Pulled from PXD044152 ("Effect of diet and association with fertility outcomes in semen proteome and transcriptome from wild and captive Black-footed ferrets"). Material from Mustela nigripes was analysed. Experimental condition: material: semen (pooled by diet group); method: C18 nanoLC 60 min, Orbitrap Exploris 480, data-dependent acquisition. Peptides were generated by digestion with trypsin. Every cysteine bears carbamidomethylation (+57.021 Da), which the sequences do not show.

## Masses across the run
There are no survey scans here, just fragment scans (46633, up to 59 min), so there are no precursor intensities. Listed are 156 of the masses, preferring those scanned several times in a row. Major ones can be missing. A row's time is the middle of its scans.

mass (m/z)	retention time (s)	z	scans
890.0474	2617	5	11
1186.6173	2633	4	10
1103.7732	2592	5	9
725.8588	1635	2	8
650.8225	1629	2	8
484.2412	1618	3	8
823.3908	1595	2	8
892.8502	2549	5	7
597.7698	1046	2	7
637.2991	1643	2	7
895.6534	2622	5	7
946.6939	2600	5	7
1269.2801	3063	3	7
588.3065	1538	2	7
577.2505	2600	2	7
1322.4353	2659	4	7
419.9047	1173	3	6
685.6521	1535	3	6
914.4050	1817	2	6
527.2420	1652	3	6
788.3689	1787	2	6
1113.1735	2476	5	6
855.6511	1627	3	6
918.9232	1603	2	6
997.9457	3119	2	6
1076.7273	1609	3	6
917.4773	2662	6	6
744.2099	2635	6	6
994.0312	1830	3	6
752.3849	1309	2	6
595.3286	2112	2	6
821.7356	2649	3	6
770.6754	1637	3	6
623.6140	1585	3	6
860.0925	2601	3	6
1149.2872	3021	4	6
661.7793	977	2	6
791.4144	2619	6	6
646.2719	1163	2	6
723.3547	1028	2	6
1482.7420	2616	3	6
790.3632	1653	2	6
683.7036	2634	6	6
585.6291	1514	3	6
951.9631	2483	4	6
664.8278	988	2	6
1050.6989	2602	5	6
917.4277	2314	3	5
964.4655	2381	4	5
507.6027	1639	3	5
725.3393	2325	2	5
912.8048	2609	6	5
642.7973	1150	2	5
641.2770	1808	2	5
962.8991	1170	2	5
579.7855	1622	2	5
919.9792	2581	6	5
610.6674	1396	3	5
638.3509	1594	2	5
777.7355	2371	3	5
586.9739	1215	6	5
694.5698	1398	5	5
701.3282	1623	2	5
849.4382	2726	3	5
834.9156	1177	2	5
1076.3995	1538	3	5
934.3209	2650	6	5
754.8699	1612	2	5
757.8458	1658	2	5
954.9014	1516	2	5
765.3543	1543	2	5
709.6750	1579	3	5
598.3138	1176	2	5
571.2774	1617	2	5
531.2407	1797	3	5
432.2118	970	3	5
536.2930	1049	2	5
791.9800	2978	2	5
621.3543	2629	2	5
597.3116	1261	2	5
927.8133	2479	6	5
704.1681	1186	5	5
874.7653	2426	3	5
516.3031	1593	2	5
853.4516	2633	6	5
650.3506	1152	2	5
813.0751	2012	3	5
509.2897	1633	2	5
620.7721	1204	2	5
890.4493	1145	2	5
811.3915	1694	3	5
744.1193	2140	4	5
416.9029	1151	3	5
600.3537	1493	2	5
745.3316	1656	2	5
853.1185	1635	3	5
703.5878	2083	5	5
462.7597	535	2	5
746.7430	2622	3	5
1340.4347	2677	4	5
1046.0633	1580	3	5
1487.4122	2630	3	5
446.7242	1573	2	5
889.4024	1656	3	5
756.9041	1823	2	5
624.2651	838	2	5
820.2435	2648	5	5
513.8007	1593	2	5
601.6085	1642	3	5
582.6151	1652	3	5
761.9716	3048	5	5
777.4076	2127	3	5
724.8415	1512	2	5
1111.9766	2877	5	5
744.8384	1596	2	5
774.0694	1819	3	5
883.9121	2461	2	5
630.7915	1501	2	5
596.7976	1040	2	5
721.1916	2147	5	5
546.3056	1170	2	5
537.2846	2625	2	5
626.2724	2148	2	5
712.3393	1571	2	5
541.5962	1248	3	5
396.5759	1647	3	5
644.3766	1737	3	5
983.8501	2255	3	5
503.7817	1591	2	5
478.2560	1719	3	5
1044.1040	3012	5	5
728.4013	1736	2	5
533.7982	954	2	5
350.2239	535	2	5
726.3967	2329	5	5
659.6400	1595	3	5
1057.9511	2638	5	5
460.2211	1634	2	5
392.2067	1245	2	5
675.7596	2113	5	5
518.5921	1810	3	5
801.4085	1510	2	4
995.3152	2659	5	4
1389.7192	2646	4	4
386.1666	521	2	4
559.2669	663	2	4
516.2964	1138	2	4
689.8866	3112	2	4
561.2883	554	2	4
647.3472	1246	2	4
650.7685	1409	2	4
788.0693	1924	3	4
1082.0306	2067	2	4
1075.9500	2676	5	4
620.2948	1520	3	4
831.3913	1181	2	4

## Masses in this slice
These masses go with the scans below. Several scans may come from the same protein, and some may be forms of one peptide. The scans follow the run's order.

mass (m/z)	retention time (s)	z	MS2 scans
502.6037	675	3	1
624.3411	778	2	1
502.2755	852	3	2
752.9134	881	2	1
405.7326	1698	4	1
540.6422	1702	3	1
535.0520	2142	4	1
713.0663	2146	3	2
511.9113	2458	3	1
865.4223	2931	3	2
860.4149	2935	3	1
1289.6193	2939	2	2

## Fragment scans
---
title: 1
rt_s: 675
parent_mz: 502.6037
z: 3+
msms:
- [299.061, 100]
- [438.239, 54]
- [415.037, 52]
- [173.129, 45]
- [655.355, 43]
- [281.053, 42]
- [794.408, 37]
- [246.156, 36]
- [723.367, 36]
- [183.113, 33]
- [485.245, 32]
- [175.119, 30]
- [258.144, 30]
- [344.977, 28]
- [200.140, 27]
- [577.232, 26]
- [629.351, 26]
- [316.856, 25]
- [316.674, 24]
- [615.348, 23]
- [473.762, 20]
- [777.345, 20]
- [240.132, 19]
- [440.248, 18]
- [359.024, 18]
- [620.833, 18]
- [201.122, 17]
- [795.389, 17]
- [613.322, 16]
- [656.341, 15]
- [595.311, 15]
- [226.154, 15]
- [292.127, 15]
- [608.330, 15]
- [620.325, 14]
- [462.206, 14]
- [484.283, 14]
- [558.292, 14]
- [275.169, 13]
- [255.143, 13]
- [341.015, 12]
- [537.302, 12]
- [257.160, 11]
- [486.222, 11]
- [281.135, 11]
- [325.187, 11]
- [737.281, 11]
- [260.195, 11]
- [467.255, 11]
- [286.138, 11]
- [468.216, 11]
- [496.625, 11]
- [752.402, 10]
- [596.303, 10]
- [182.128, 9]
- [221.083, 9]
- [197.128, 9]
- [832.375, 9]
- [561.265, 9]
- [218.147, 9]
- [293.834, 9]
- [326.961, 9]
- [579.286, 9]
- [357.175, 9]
Rank 1: EKLNQVAN(deam)AVYQK - very high, 99%
Source protein: Izumo sperm-egg fusion protein 4 isoform X2 (IZUMO4, A0A8U0SI52, Mustela putorius)
Peak labels:
275.169 y2
438.239 y3
537.302 y4
608.330 y5
723.367 y6
794.408 y7
258.144 b2
613.322 b5
485.245 b9(2+)
257.160 y2-18
240.132 b2-18
467.255 b4-18
595.311 b5-18
596.303 b5-17
286.138 int(VAN(deam))
357.175 int(VAN(deam)A)
484.283 int(KLNQ)

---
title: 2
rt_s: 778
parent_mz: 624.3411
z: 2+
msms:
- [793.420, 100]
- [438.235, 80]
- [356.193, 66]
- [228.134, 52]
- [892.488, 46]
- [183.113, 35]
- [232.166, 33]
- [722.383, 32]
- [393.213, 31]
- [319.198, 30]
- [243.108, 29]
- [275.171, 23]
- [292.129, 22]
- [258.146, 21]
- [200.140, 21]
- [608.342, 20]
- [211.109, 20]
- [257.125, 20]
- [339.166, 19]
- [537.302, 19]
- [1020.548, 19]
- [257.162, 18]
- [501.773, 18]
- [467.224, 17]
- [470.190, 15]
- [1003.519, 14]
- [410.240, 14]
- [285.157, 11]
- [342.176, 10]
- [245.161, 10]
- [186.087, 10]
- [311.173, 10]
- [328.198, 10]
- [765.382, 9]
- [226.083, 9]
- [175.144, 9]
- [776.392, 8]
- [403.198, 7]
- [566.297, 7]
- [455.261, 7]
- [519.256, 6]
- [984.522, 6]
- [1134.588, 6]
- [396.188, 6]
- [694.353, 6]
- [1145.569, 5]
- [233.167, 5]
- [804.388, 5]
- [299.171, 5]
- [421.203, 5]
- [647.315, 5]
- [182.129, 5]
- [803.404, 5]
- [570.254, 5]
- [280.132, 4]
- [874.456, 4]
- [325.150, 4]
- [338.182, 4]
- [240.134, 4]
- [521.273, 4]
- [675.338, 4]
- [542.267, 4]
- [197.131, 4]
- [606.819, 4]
Compared with scan 1, the neutral mass is about 258.12 Da lighter. Shared peaks include scan 1's y2, y3, y4 and y5.
Rank 1: LNQVANAVYQK - very high, 99%
Source protein: Izumo sperm-egg fusion protein 4 isoform X2 (IZUMO4, A0A8U0SI52, Mustela putorius)
Peak labels:
275.171 y2
438.235 y3
537.302 y4
608.342 y5
722.383 y6
793.420 y7
892.488 y8
1020.548 y9
1134.588 y10
228.134 b2
356.193 b3
455.261 b4
257.162 y2-18
258.146 y2-17
776.392 y7-17
1003.519 y9-17
211.109 b2-17
338.182 b3-18
339.166 b3-17
694.353 b7-17
200.140 a2
328.198 a3
186.087 int(AN)
243.108 int(NQ)
257.125 int(ANA)
285.157 int(VAN)
292.129 int(YQ)
299.171 int(QVA)
342.176 int(NQV)

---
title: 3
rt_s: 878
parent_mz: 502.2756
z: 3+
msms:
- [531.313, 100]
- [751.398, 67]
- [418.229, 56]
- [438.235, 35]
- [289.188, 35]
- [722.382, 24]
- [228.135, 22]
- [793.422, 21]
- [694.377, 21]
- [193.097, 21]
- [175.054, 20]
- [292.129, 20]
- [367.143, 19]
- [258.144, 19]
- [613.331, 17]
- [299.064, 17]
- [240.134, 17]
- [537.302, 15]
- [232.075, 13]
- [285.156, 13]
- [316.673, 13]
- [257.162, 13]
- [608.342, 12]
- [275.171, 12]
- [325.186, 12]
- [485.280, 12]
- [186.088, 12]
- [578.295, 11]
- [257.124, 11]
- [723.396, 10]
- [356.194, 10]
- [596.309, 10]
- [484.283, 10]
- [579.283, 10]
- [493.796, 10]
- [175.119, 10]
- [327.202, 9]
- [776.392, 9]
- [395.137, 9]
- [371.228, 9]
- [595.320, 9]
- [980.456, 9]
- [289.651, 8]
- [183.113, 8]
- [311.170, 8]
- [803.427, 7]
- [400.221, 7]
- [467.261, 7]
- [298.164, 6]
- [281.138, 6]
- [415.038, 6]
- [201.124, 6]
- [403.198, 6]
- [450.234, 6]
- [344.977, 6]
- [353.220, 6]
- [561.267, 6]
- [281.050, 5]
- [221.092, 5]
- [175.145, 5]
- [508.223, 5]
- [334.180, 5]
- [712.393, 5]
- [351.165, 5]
Against scan 1, the neutral mass is about 0.98 Da lighter. Recurring here: scan 1's b2, b5, y2, y3, y4 and y5. Shifted by that mass: that scan's y6 to 722.382, y7 to 793.422.
Rank 1: EKLNQVANAVYQK - very high, 99%
Source protein: Izumo sperm-egg fusion protein 4 isoform X2 (IZUMO4, A0A8U0SI52, Mustela putorius)
Peak labels:
275.171 y2
438.235 y3
537.302 y4
608.342 y5
722.382 y6
793.422 y7
258.144 b2
371.228 b3
485.280 b4
613.331 b5
712.393 b6
257.162 y2-18
776.392 y7-17
240.134 b2-18
353.220 b3-18
467.261 b4-18
595.320 b5-18
596.309 b5-17
298.164 b5-18(2+)
694.377 b6-18
257.124 int(ANA)
285.156 int(VAN)
356.194 int(LNQ)
484.283 int(KLNQ)

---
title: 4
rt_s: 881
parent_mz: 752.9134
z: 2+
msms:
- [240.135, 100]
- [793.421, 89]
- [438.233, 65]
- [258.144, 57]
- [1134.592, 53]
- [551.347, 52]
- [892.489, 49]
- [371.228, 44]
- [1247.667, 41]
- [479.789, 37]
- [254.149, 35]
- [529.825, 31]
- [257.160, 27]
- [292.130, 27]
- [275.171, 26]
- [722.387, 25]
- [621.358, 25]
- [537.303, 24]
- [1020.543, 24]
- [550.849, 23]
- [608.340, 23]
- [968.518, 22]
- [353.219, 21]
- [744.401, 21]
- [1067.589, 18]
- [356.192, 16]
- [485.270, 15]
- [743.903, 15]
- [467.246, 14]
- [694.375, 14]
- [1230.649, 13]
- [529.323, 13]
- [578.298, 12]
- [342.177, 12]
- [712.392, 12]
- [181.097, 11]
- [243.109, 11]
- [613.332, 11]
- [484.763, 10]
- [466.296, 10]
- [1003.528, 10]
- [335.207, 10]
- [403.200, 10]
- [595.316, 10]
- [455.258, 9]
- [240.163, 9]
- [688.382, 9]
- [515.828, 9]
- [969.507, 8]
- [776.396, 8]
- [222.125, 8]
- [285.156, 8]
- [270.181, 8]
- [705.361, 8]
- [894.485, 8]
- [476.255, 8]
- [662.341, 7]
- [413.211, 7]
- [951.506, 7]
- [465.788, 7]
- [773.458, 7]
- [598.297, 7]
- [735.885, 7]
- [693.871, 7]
Same neutral mass as scan 3, at another charge and at about the same time. Shared peaks include that scan's b5, b6, y2, y3, y4, y5, y6 and y7.
Rank 1: EKLNQVANAVYQK - high, 90%
Source protein: Izumo sperm-egg fusion protein 4 isoform X2 (IZUMO4, A0A8U0SI52, Mustela putorius)
Peak labels:
275.171 y2
438.233 y3
537.303 y4
608.340 y5
722.387 y6
793.421 y7
892.489 y8
1020.543 y9
1134.592 y10
1247.667 y11
688.382 y12(2+)
258.144 b2
371.228 b3
485.270 b4
613.332 b5
712.392 b6
968.518 b9
484.763 b9(2+)
1067.589 b10
1230.649 b11
257.160 y2-18
705.361 y6-17
776.396 y7-17
1003.528 y9-17
240.135 b2-18
353.219 b3-18
595.316 b5-18
476.255 b9-17(2+)
743.903 precursor-18(2+)
744.401 precursor-17(2+)
243.109 int(NQ)
285.156 int(VAN)
292.130 int(YQ)
342.177 int(NQV)
356.192 int(LNQ)
413.211 int(NQVA)
455.258 int(LNQV)

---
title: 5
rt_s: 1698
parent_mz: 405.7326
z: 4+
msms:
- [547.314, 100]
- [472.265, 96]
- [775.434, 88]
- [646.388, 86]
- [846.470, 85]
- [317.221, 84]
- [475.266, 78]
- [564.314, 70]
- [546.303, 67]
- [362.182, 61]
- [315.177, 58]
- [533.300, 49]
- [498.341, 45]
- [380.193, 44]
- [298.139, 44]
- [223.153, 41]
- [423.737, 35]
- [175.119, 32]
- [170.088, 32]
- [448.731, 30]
Rank 1: ELHLAIPAEITREK - very high, 99%
Source protein: Izumo sperm-egg fusion protein 4 isoform X2 (IZUMO4, A0A8U0SI52, Mustela putorius)
Peak labels:
533.300 y4
646.388 y5
775.434 y6
846.470 y7
423.737 y7(2+)
472.265 y8(2+)
315.177 y8(3+)
380.193 b3
564.314 b5
362.182 b3-18
475.266 b4-18
546.303 b5-18
298.139 int(PAE)

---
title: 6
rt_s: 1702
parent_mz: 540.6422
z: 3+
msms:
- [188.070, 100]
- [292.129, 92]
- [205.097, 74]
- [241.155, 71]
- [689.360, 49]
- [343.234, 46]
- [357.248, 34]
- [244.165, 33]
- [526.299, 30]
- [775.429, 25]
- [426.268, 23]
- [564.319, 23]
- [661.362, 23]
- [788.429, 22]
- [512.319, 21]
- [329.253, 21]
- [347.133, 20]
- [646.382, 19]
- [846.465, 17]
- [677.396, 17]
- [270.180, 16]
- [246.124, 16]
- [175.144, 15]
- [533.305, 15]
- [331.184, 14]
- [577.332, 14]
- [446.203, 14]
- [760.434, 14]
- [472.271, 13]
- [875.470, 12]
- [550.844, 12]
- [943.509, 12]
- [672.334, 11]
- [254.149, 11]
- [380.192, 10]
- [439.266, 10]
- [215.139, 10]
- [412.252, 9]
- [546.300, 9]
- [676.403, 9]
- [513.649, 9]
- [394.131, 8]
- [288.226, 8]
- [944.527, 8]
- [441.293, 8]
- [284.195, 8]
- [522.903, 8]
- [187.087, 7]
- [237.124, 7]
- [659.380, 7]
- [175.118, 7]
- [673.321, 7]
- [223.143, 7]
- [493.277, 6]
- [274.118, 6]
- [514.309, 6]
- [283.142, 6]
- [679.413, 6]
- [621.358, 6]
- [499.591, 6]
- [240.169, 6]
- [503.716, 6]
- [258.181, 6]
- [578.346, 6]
The same neutral mass as scan 5, in a different charge state and at about the same time. The peaks in common include scan 5's b3, b5, y4, y5, y6, y7 and y8(2+).
Rank 1: ELHLAIPAEITREK - very high, 99%
Source protein: Izumo sperm-egg fusion protein 4 isoform X2 (IZUMO4, A0A8U0SI52, Mustela putorius)
Peak labels:
533.305 y4
646.382 y5
775.429 y6
846.465 y7
943.509 y8
472.271 y8(2+)
380.192 b3
493.277 b4
564.319 b5
677.396 b6
546.300 b5-18
659.380 b6-18
215.139 a2

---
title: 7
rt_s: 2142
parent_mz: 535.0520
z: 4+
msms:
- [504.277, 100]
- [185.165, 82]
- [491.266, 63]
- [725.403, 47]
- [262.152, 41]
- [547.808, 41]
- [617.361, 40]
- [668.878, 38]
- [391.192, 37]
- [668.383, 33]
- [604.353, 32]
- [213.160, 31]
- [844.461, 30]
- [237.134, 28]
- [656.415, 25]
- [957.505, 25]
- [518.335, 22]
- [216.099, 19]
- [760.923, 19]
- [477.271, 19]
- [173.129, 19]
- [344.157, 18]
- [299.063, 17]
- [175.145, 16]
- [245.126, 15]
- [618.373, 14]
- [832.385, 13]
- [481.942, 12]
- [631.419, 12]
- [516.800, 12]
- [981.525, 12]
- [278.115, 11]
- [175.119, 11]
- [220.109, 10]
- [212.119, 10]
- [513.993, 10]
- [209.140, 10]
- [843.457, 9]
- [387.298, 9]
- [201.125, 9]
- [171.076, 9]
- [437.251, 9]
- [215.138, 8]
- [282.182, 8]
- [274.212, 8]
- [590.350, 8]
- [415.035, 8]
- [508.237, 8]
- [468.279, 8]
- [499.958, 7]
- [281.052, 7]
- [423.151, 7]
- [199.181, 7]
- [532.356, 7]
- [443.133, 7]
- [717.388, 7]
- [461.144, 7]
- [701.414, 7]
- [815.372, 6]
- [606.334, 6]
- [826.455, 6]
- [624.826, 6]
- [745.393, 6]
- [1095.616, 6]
Rank 1: AIFREQVHLIQNAIIESR - very high, 99%
Source protein: Izumo sperm-egg fusion protein 4 isoform X2 (IZUMO4, A0A8U0SI52, Mustela putorius)
Peak labels:
175.119 y1
262.152 y2
391.192 y3
504.277 y4
617.361 y5
745.393 b6
844.461 b7
981.525 b8
491.266 b8(2+)
547.808 b9(2+)
604.353 b10(2+)
668.383 b11(2+)
725.403 b12(2+)
760.923 b13(2+)
245.126 y2-17
826.455 b7-18
209.140 int(VH-28)
237.134 int(VH)
668.878 b11(2+) isotope

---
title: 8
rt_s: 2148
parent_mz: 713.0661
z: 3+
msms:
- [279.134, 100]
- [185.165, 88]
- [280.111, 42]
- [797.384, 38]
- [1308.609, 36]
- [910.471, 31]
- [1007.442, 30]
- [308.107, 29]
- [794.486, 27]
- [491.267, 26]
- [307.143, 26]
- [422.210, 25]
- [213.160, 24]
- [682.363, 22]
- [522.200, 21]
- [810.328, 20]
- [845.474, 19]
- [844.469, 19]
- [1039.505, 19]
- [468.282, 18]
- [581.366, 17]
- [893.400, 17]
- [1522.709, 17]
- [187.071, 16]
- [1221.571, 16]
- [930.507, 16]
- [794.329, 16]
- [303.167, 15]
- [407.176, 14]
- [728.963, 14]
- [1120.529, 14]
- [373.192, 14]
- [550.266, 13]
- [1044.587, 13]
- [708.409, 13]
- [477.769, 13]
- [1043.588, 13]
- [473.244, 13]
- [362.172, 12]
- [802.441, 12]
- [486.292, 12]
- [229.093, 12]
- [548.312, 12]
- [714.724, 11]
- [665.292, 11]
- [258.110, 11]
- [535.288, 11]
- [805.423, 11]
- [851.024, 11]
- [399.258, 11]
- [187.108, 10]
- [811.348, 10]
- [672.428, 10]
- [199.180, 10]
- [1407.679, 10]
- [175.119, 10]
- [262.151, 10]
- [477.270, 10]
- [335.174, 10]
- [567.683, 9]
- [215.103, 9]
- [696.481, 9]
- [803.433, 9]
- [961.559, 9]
Same neutral mass as scan 7, in a different charge state and at about the same time. Shared peaks include that scan's b7, b8(2+), y1 and y2.
Rank 1: AIFREQVHLIQNAIIESR - high, 90%
Source protein: Izumo sperm-egg fusion protein 4 isoform X2 (IZUMO4, A0A8U0SI52, Mustela putorius)
Peak labels:
175.119 y1
262.151 y2
802.441 y7
930.507 y8
1043.588 y9
844.469 b7
491.267 b8(2+)
845.474 b7 isotope
1044.587 y9 isotope

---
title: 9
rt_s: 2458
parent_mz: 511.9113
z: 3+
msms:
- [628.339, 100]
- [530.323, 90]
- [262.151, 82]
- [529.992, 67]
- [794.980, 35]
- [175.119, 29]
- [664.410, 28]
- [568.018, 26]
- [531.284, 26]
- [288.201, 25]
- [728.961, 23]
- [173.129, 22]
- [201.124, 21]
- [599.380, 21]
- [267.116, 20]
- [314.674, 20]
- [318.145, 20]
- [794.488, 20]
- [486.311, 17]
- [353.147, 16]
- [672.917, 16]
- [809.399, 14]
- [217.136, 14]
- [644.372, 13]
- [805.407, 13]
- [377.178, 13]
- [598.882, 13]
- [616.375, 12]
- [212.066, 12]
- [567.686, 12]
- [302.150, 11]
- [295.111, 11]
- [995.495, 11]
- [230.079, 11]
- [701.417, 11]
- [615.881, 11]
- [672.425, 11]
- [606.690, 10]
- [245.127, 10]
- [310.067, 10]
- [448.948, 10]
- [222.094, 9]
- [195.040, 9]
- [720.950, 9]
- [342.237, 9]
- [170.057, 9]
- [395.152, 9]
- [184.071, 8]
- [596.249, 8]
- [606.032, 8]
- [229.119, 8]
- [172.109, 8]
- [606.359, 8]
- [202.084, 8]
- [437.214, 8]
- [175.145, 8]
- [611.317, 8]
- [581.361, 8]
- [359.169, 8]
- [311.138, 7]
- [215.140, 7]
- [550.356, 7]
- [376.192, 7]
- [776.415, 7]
Rank 1: MYFPGYFPNELR - very high, 99%
Source protein: Izumo sperm-egg fusion protein 4 isoform X2 (IZUMO4, A0A8U0SI52, Mustela putorius)
Peak labels:
175.119 y1
288.201 y2
531.284 y4
628.339 y5
314.674 y5(2+)
995.495 y8
295.111 b2
596.249 b5
611.317 y5-17
267.116 a2
302.150 int(FPG)
318.145 int(PGY)
359.169 int(FPN)

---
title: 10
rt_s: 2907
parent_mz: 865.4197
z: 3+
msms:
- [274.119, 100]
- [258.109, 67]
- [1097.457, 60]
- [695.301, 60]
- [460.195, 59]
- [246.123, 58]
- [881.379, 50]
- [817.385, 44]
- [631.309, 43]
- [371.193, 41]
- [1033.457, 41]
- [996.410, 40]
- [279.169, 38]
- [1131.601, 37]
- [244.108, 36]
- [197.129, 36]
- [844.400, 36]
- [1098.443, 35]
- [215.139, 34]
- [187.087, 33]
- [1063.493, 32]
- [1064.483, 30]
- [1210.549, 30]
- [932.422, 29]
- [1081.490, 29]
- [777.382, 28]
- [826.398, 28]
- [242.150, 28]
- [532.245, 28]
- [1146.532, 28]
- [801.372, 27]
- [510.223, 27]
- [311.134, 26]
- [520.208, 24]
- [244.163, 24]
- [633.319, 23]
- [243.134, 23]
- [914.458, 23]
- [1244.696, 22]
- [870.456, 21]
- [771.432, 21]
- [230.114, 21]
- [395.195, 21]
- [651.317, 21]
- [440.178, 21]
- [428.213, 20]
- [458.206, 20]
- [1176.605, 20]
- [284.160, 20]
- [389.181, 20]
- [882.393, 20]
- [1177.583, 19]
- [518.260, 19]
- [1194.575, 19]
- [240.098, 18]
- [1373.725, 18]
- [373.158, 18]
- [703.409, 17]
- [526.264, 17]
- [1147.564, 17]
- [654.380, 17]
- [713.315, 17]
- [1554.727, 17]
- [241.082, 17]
Rank 1: SWWVGDIPVSGSLLTDWGQDTM(ox)K - high, 90%
Source protein: Izumo sperm-egg fusion protein 4 isoform X2 (IZUMO4, A0A8U0SI52, Mustela putorius)
Peak labels:
395.195 y3
510.223 y4
695.301 y6
881.379 y7
996.410 y8
1097.457 y9
1210.549 y10
1554.727 y14
274.119 b2
460.195 b3
844.400 b7
311.134 y5-17(2+)
631.309 y6-64
817.385 y7-64
1033.457 y9-64
713.315 b6-18
826.398 b7-18
246.123 a2
284.160 int(PVS)
428.213 int(PVSGS)
458.206 int(WVGD)

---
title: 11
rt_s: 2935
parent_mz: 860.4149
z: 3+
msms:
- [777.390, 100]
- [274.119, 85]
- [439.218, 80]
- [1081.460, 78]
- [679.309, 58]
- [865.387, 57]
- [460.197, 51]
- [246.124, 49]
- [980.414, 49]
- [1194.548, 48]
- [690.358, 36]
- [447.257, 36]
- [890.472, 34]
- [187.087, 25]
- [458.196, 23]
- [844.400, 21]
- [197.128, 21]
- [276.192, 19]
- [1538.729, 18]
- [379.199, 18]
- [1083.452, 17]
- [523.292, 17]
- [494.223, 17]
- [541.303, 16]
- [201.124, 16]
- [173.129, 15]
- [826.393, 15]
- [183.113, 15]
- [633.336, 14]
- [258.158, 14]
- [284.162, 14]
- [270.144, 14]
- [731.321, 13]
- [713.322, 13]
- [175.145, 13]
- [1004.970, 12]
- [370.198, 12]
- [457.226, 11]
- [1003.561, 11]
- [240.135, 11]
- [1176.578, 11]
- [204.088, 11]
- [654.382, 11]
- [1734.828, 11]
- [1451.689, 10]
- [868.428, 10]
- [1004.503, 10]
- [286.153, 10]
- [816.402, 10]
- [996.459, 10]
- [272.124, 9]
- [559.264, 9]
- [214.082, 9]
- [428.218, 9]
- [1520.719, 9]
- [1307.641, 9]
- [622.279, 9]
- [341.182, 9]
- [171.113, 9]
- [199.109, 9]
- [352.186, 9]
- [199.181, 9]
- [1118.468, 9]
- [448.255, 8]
Rank 1: SWWVGDIPVSGSLLTDWGQDTMK as its M+1 isotope - very high, 99%
Source protein: Izumo sperm-egg fusion protein 4 isoform X2 (IZUMO4, A0A8U0SI52, Mustela putorius)
Peak labels:
379.199 y3
494.223 y4
622.279 y5
679.309 y6
865.387 y7
980.414 y8
1081.460 y9
1194.548 y10
1307.641 y11
1451.689 y13
1538.729 y14
1734.828 y16
274.119 b2
460.197 b3
559.264 b4
731.321 b6
844.400 b7
1520.719 y14-18
826.393 b7-18
246.124 a2
816.402 a7
173.129 int(SL-28)
183.113 int(SL-18)
197.128 int(PV)
201.124 int(SL)
258.158 int(WV-28)
272.124 int(VGD)
284.162 int(PVS)
286.153 int(WV)
341.182 int(PVSG)

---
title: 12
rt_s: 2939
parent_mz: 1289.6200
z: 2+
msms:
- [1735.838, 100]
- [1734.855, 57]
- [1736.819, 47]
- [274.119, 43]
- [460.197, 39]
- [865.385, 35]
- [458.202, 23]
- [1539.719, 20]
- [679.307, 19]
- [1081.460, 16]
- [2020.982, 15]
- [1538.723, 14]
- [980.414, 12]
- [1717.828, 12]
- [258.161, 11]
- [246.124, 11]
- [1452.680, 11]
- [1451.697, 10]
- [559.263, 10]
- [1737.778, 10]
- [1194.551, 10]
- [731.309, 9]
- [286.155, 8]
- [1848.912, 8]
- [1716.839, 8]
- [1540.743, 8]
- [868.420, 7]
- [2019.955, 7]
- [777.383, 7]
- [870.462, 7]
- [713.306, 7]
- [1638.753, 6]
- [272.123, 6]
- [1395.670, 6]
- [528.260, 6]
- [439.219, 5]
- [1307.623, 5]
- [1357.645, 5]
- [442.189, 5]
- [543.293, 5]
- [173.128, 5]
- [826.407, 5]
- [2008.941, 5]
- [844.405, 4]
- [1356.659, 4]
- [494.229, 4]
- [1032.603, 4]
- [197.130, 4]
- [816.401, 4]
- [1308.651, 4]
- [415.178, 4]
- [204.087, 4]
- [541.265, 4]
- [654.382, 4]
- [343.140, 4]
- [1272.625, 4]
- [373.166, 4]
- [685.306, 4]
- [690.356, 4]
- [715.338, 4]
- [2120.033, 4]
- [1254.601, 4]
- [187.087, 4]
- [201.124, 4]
Relative to scan 10, the neutral mass is about 16.01 Da lighter. Recurring here: that scan's b2, b3 and b7. Moved by the same mass: that scan's y7 to 865.385, y8 to 980.414, y9 to 1081.460, y10 to 1194.551, y14 to 1538.723.
Rank 1: SWWVGDIPVSGSLLTDWGQDTMK - very high, 99%
Source protein: Izumo sperm-egg fusion protein 4 isoform X2 (IZUMO4, A0A8U0SI52, Mustela putorius)
Peak labels:
494.229 y4
679.307 y6
865.385 y7
980.414 y8
1081.460 y9
1194.551 y10
1307.623 y11
1451.697 y13
1538.723 y14
1734.855 y16
2019.955 y19
274.119 b2
460.197 b3
559.263 b4
731.309 b6
844.405 b7
1716.839 y16-18
1717.828 y16-17
442.189 b3-18
541.265 b4-18
713.306 b6-18
246.124 a2
816.401 a7
173.128 int(SL-28)
197.130 int(PV)
201.124 int(SL)
258.161 int(WV-28)
272.123 int(VGD)
286.155 int(WV)
373.166 int(WW)
458.202 int(WVGD)
1539.719 y14 isotope

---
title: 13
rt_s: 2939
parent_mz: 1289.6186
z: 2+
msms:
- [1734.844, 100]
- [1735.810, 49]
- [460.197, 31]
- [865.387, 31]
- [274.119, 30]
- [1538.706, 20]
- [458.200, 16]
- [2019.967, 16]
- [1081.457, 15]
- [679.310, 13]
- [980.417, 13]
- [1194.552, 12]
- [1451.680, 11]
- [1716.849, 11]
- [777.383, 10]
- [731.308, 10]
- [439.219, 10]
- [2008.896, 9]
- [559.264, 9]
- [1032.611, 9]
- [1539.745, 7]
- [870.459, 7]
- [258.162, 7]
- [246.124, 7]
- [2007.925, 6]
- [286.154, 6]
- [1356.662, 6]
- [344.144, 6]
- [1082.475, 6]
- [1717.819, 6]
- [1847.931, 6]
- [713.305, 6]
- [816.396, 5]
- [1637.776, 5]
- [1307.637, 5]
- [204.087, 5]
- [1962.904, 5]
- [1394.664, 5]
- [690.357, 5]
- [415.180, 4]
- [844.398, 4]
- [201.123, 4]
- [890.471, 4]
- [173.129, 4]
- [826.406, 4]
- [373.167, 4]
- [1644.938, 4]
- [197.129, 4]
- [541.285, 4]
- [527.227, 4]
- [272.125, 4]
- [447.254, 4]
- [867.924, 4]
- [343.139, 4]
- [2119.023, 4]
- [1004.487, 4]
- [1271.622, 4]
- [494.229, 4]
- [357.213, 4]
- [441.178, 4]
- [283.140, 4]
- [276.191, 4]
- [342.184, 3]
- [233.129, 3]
The same precursor as scan 12 and at about the same time. Recurring here: that scan's y8, y9, y10, y11, y13, y14, y16 and y19.
Rank 1: SWWVGDIPVSGSLLTDWGQDTMK - very high, 99%
Source protein: Izumo sperm-egg fusion protein 4 isoform X2 (IZUMO4, A0A8U0SI52, Mustela putorius)
Peak labels:
494.229 y4
679.310 y6
865.387 y7
980.417 y8
1081.457 y9
1194.552 y10
1307.637 y11
1394.664 y12
1451.680 y13
1538.706 y14
1637.776 y15
1734.844 y16
867.924 y16(2+)
1847.931 y17
2019.967 y19
2119.023 y20
274.119 b2
460.197 b3
559.264 b4
731.308 b6
844.398 b7
1271.622 b12
1716.849 y16-18
1717.819 y16-17
713.305 b6-18
246.124 a2
173.129 int(SL-28)
197.129 int(PV)
201.123 int(SL)
258.162 int(WV-28)
272.125 int(VGD)
286.154 int(WV)
373.167 int(WW)
458.200 int(WVGD)

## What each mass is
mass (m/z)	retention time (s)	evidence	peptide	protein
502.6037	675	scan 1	EKLNQVAN(deam)AVYQK	IZUMO4
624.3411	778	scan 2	LNQVANAVYQK	IZUMO4
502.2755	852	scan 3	EKLNQVANAVYQK	IZUMO4
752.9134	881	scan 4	EKLNQVANAVYQK	IZUMO4
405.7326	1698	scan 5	ELHLAIPAEITREK	IZUMO4
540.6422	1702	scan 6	ELHLAIPAEITREK	IZUMO4
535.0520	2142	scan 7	AIFREQVHLIQNAIIESR	IZUMO4
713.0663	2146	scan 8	AIFREQVHLIQNAIIESR	IZUMO4
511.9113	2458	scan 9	MYFPGYFPNELR	IZUMO4
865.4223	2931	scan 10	SWWVGDIPVSGSLLTDWGQDTM(ox)K	IZUMO4
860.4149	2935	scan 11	SWWVGDIPVSGSLLTDWGQDTMK as its M+1 isotope	IZUMO4
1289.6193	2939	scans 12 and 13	SWWVGDIPVSGSLLTDWGQDTMK	IZUMO4

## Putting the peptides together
- Scans 1, 2, 3, 4, 5, 6, 7, 8, 9, 10, 11, 12 and 13: 6 peptides of Izumo sperm-egg fusion protein 4 isoform X2 (IZUMO4, A0A8U0SI52, Mustela putorius). These scans cover residues 39-86 and 95-124 of its 258 residues.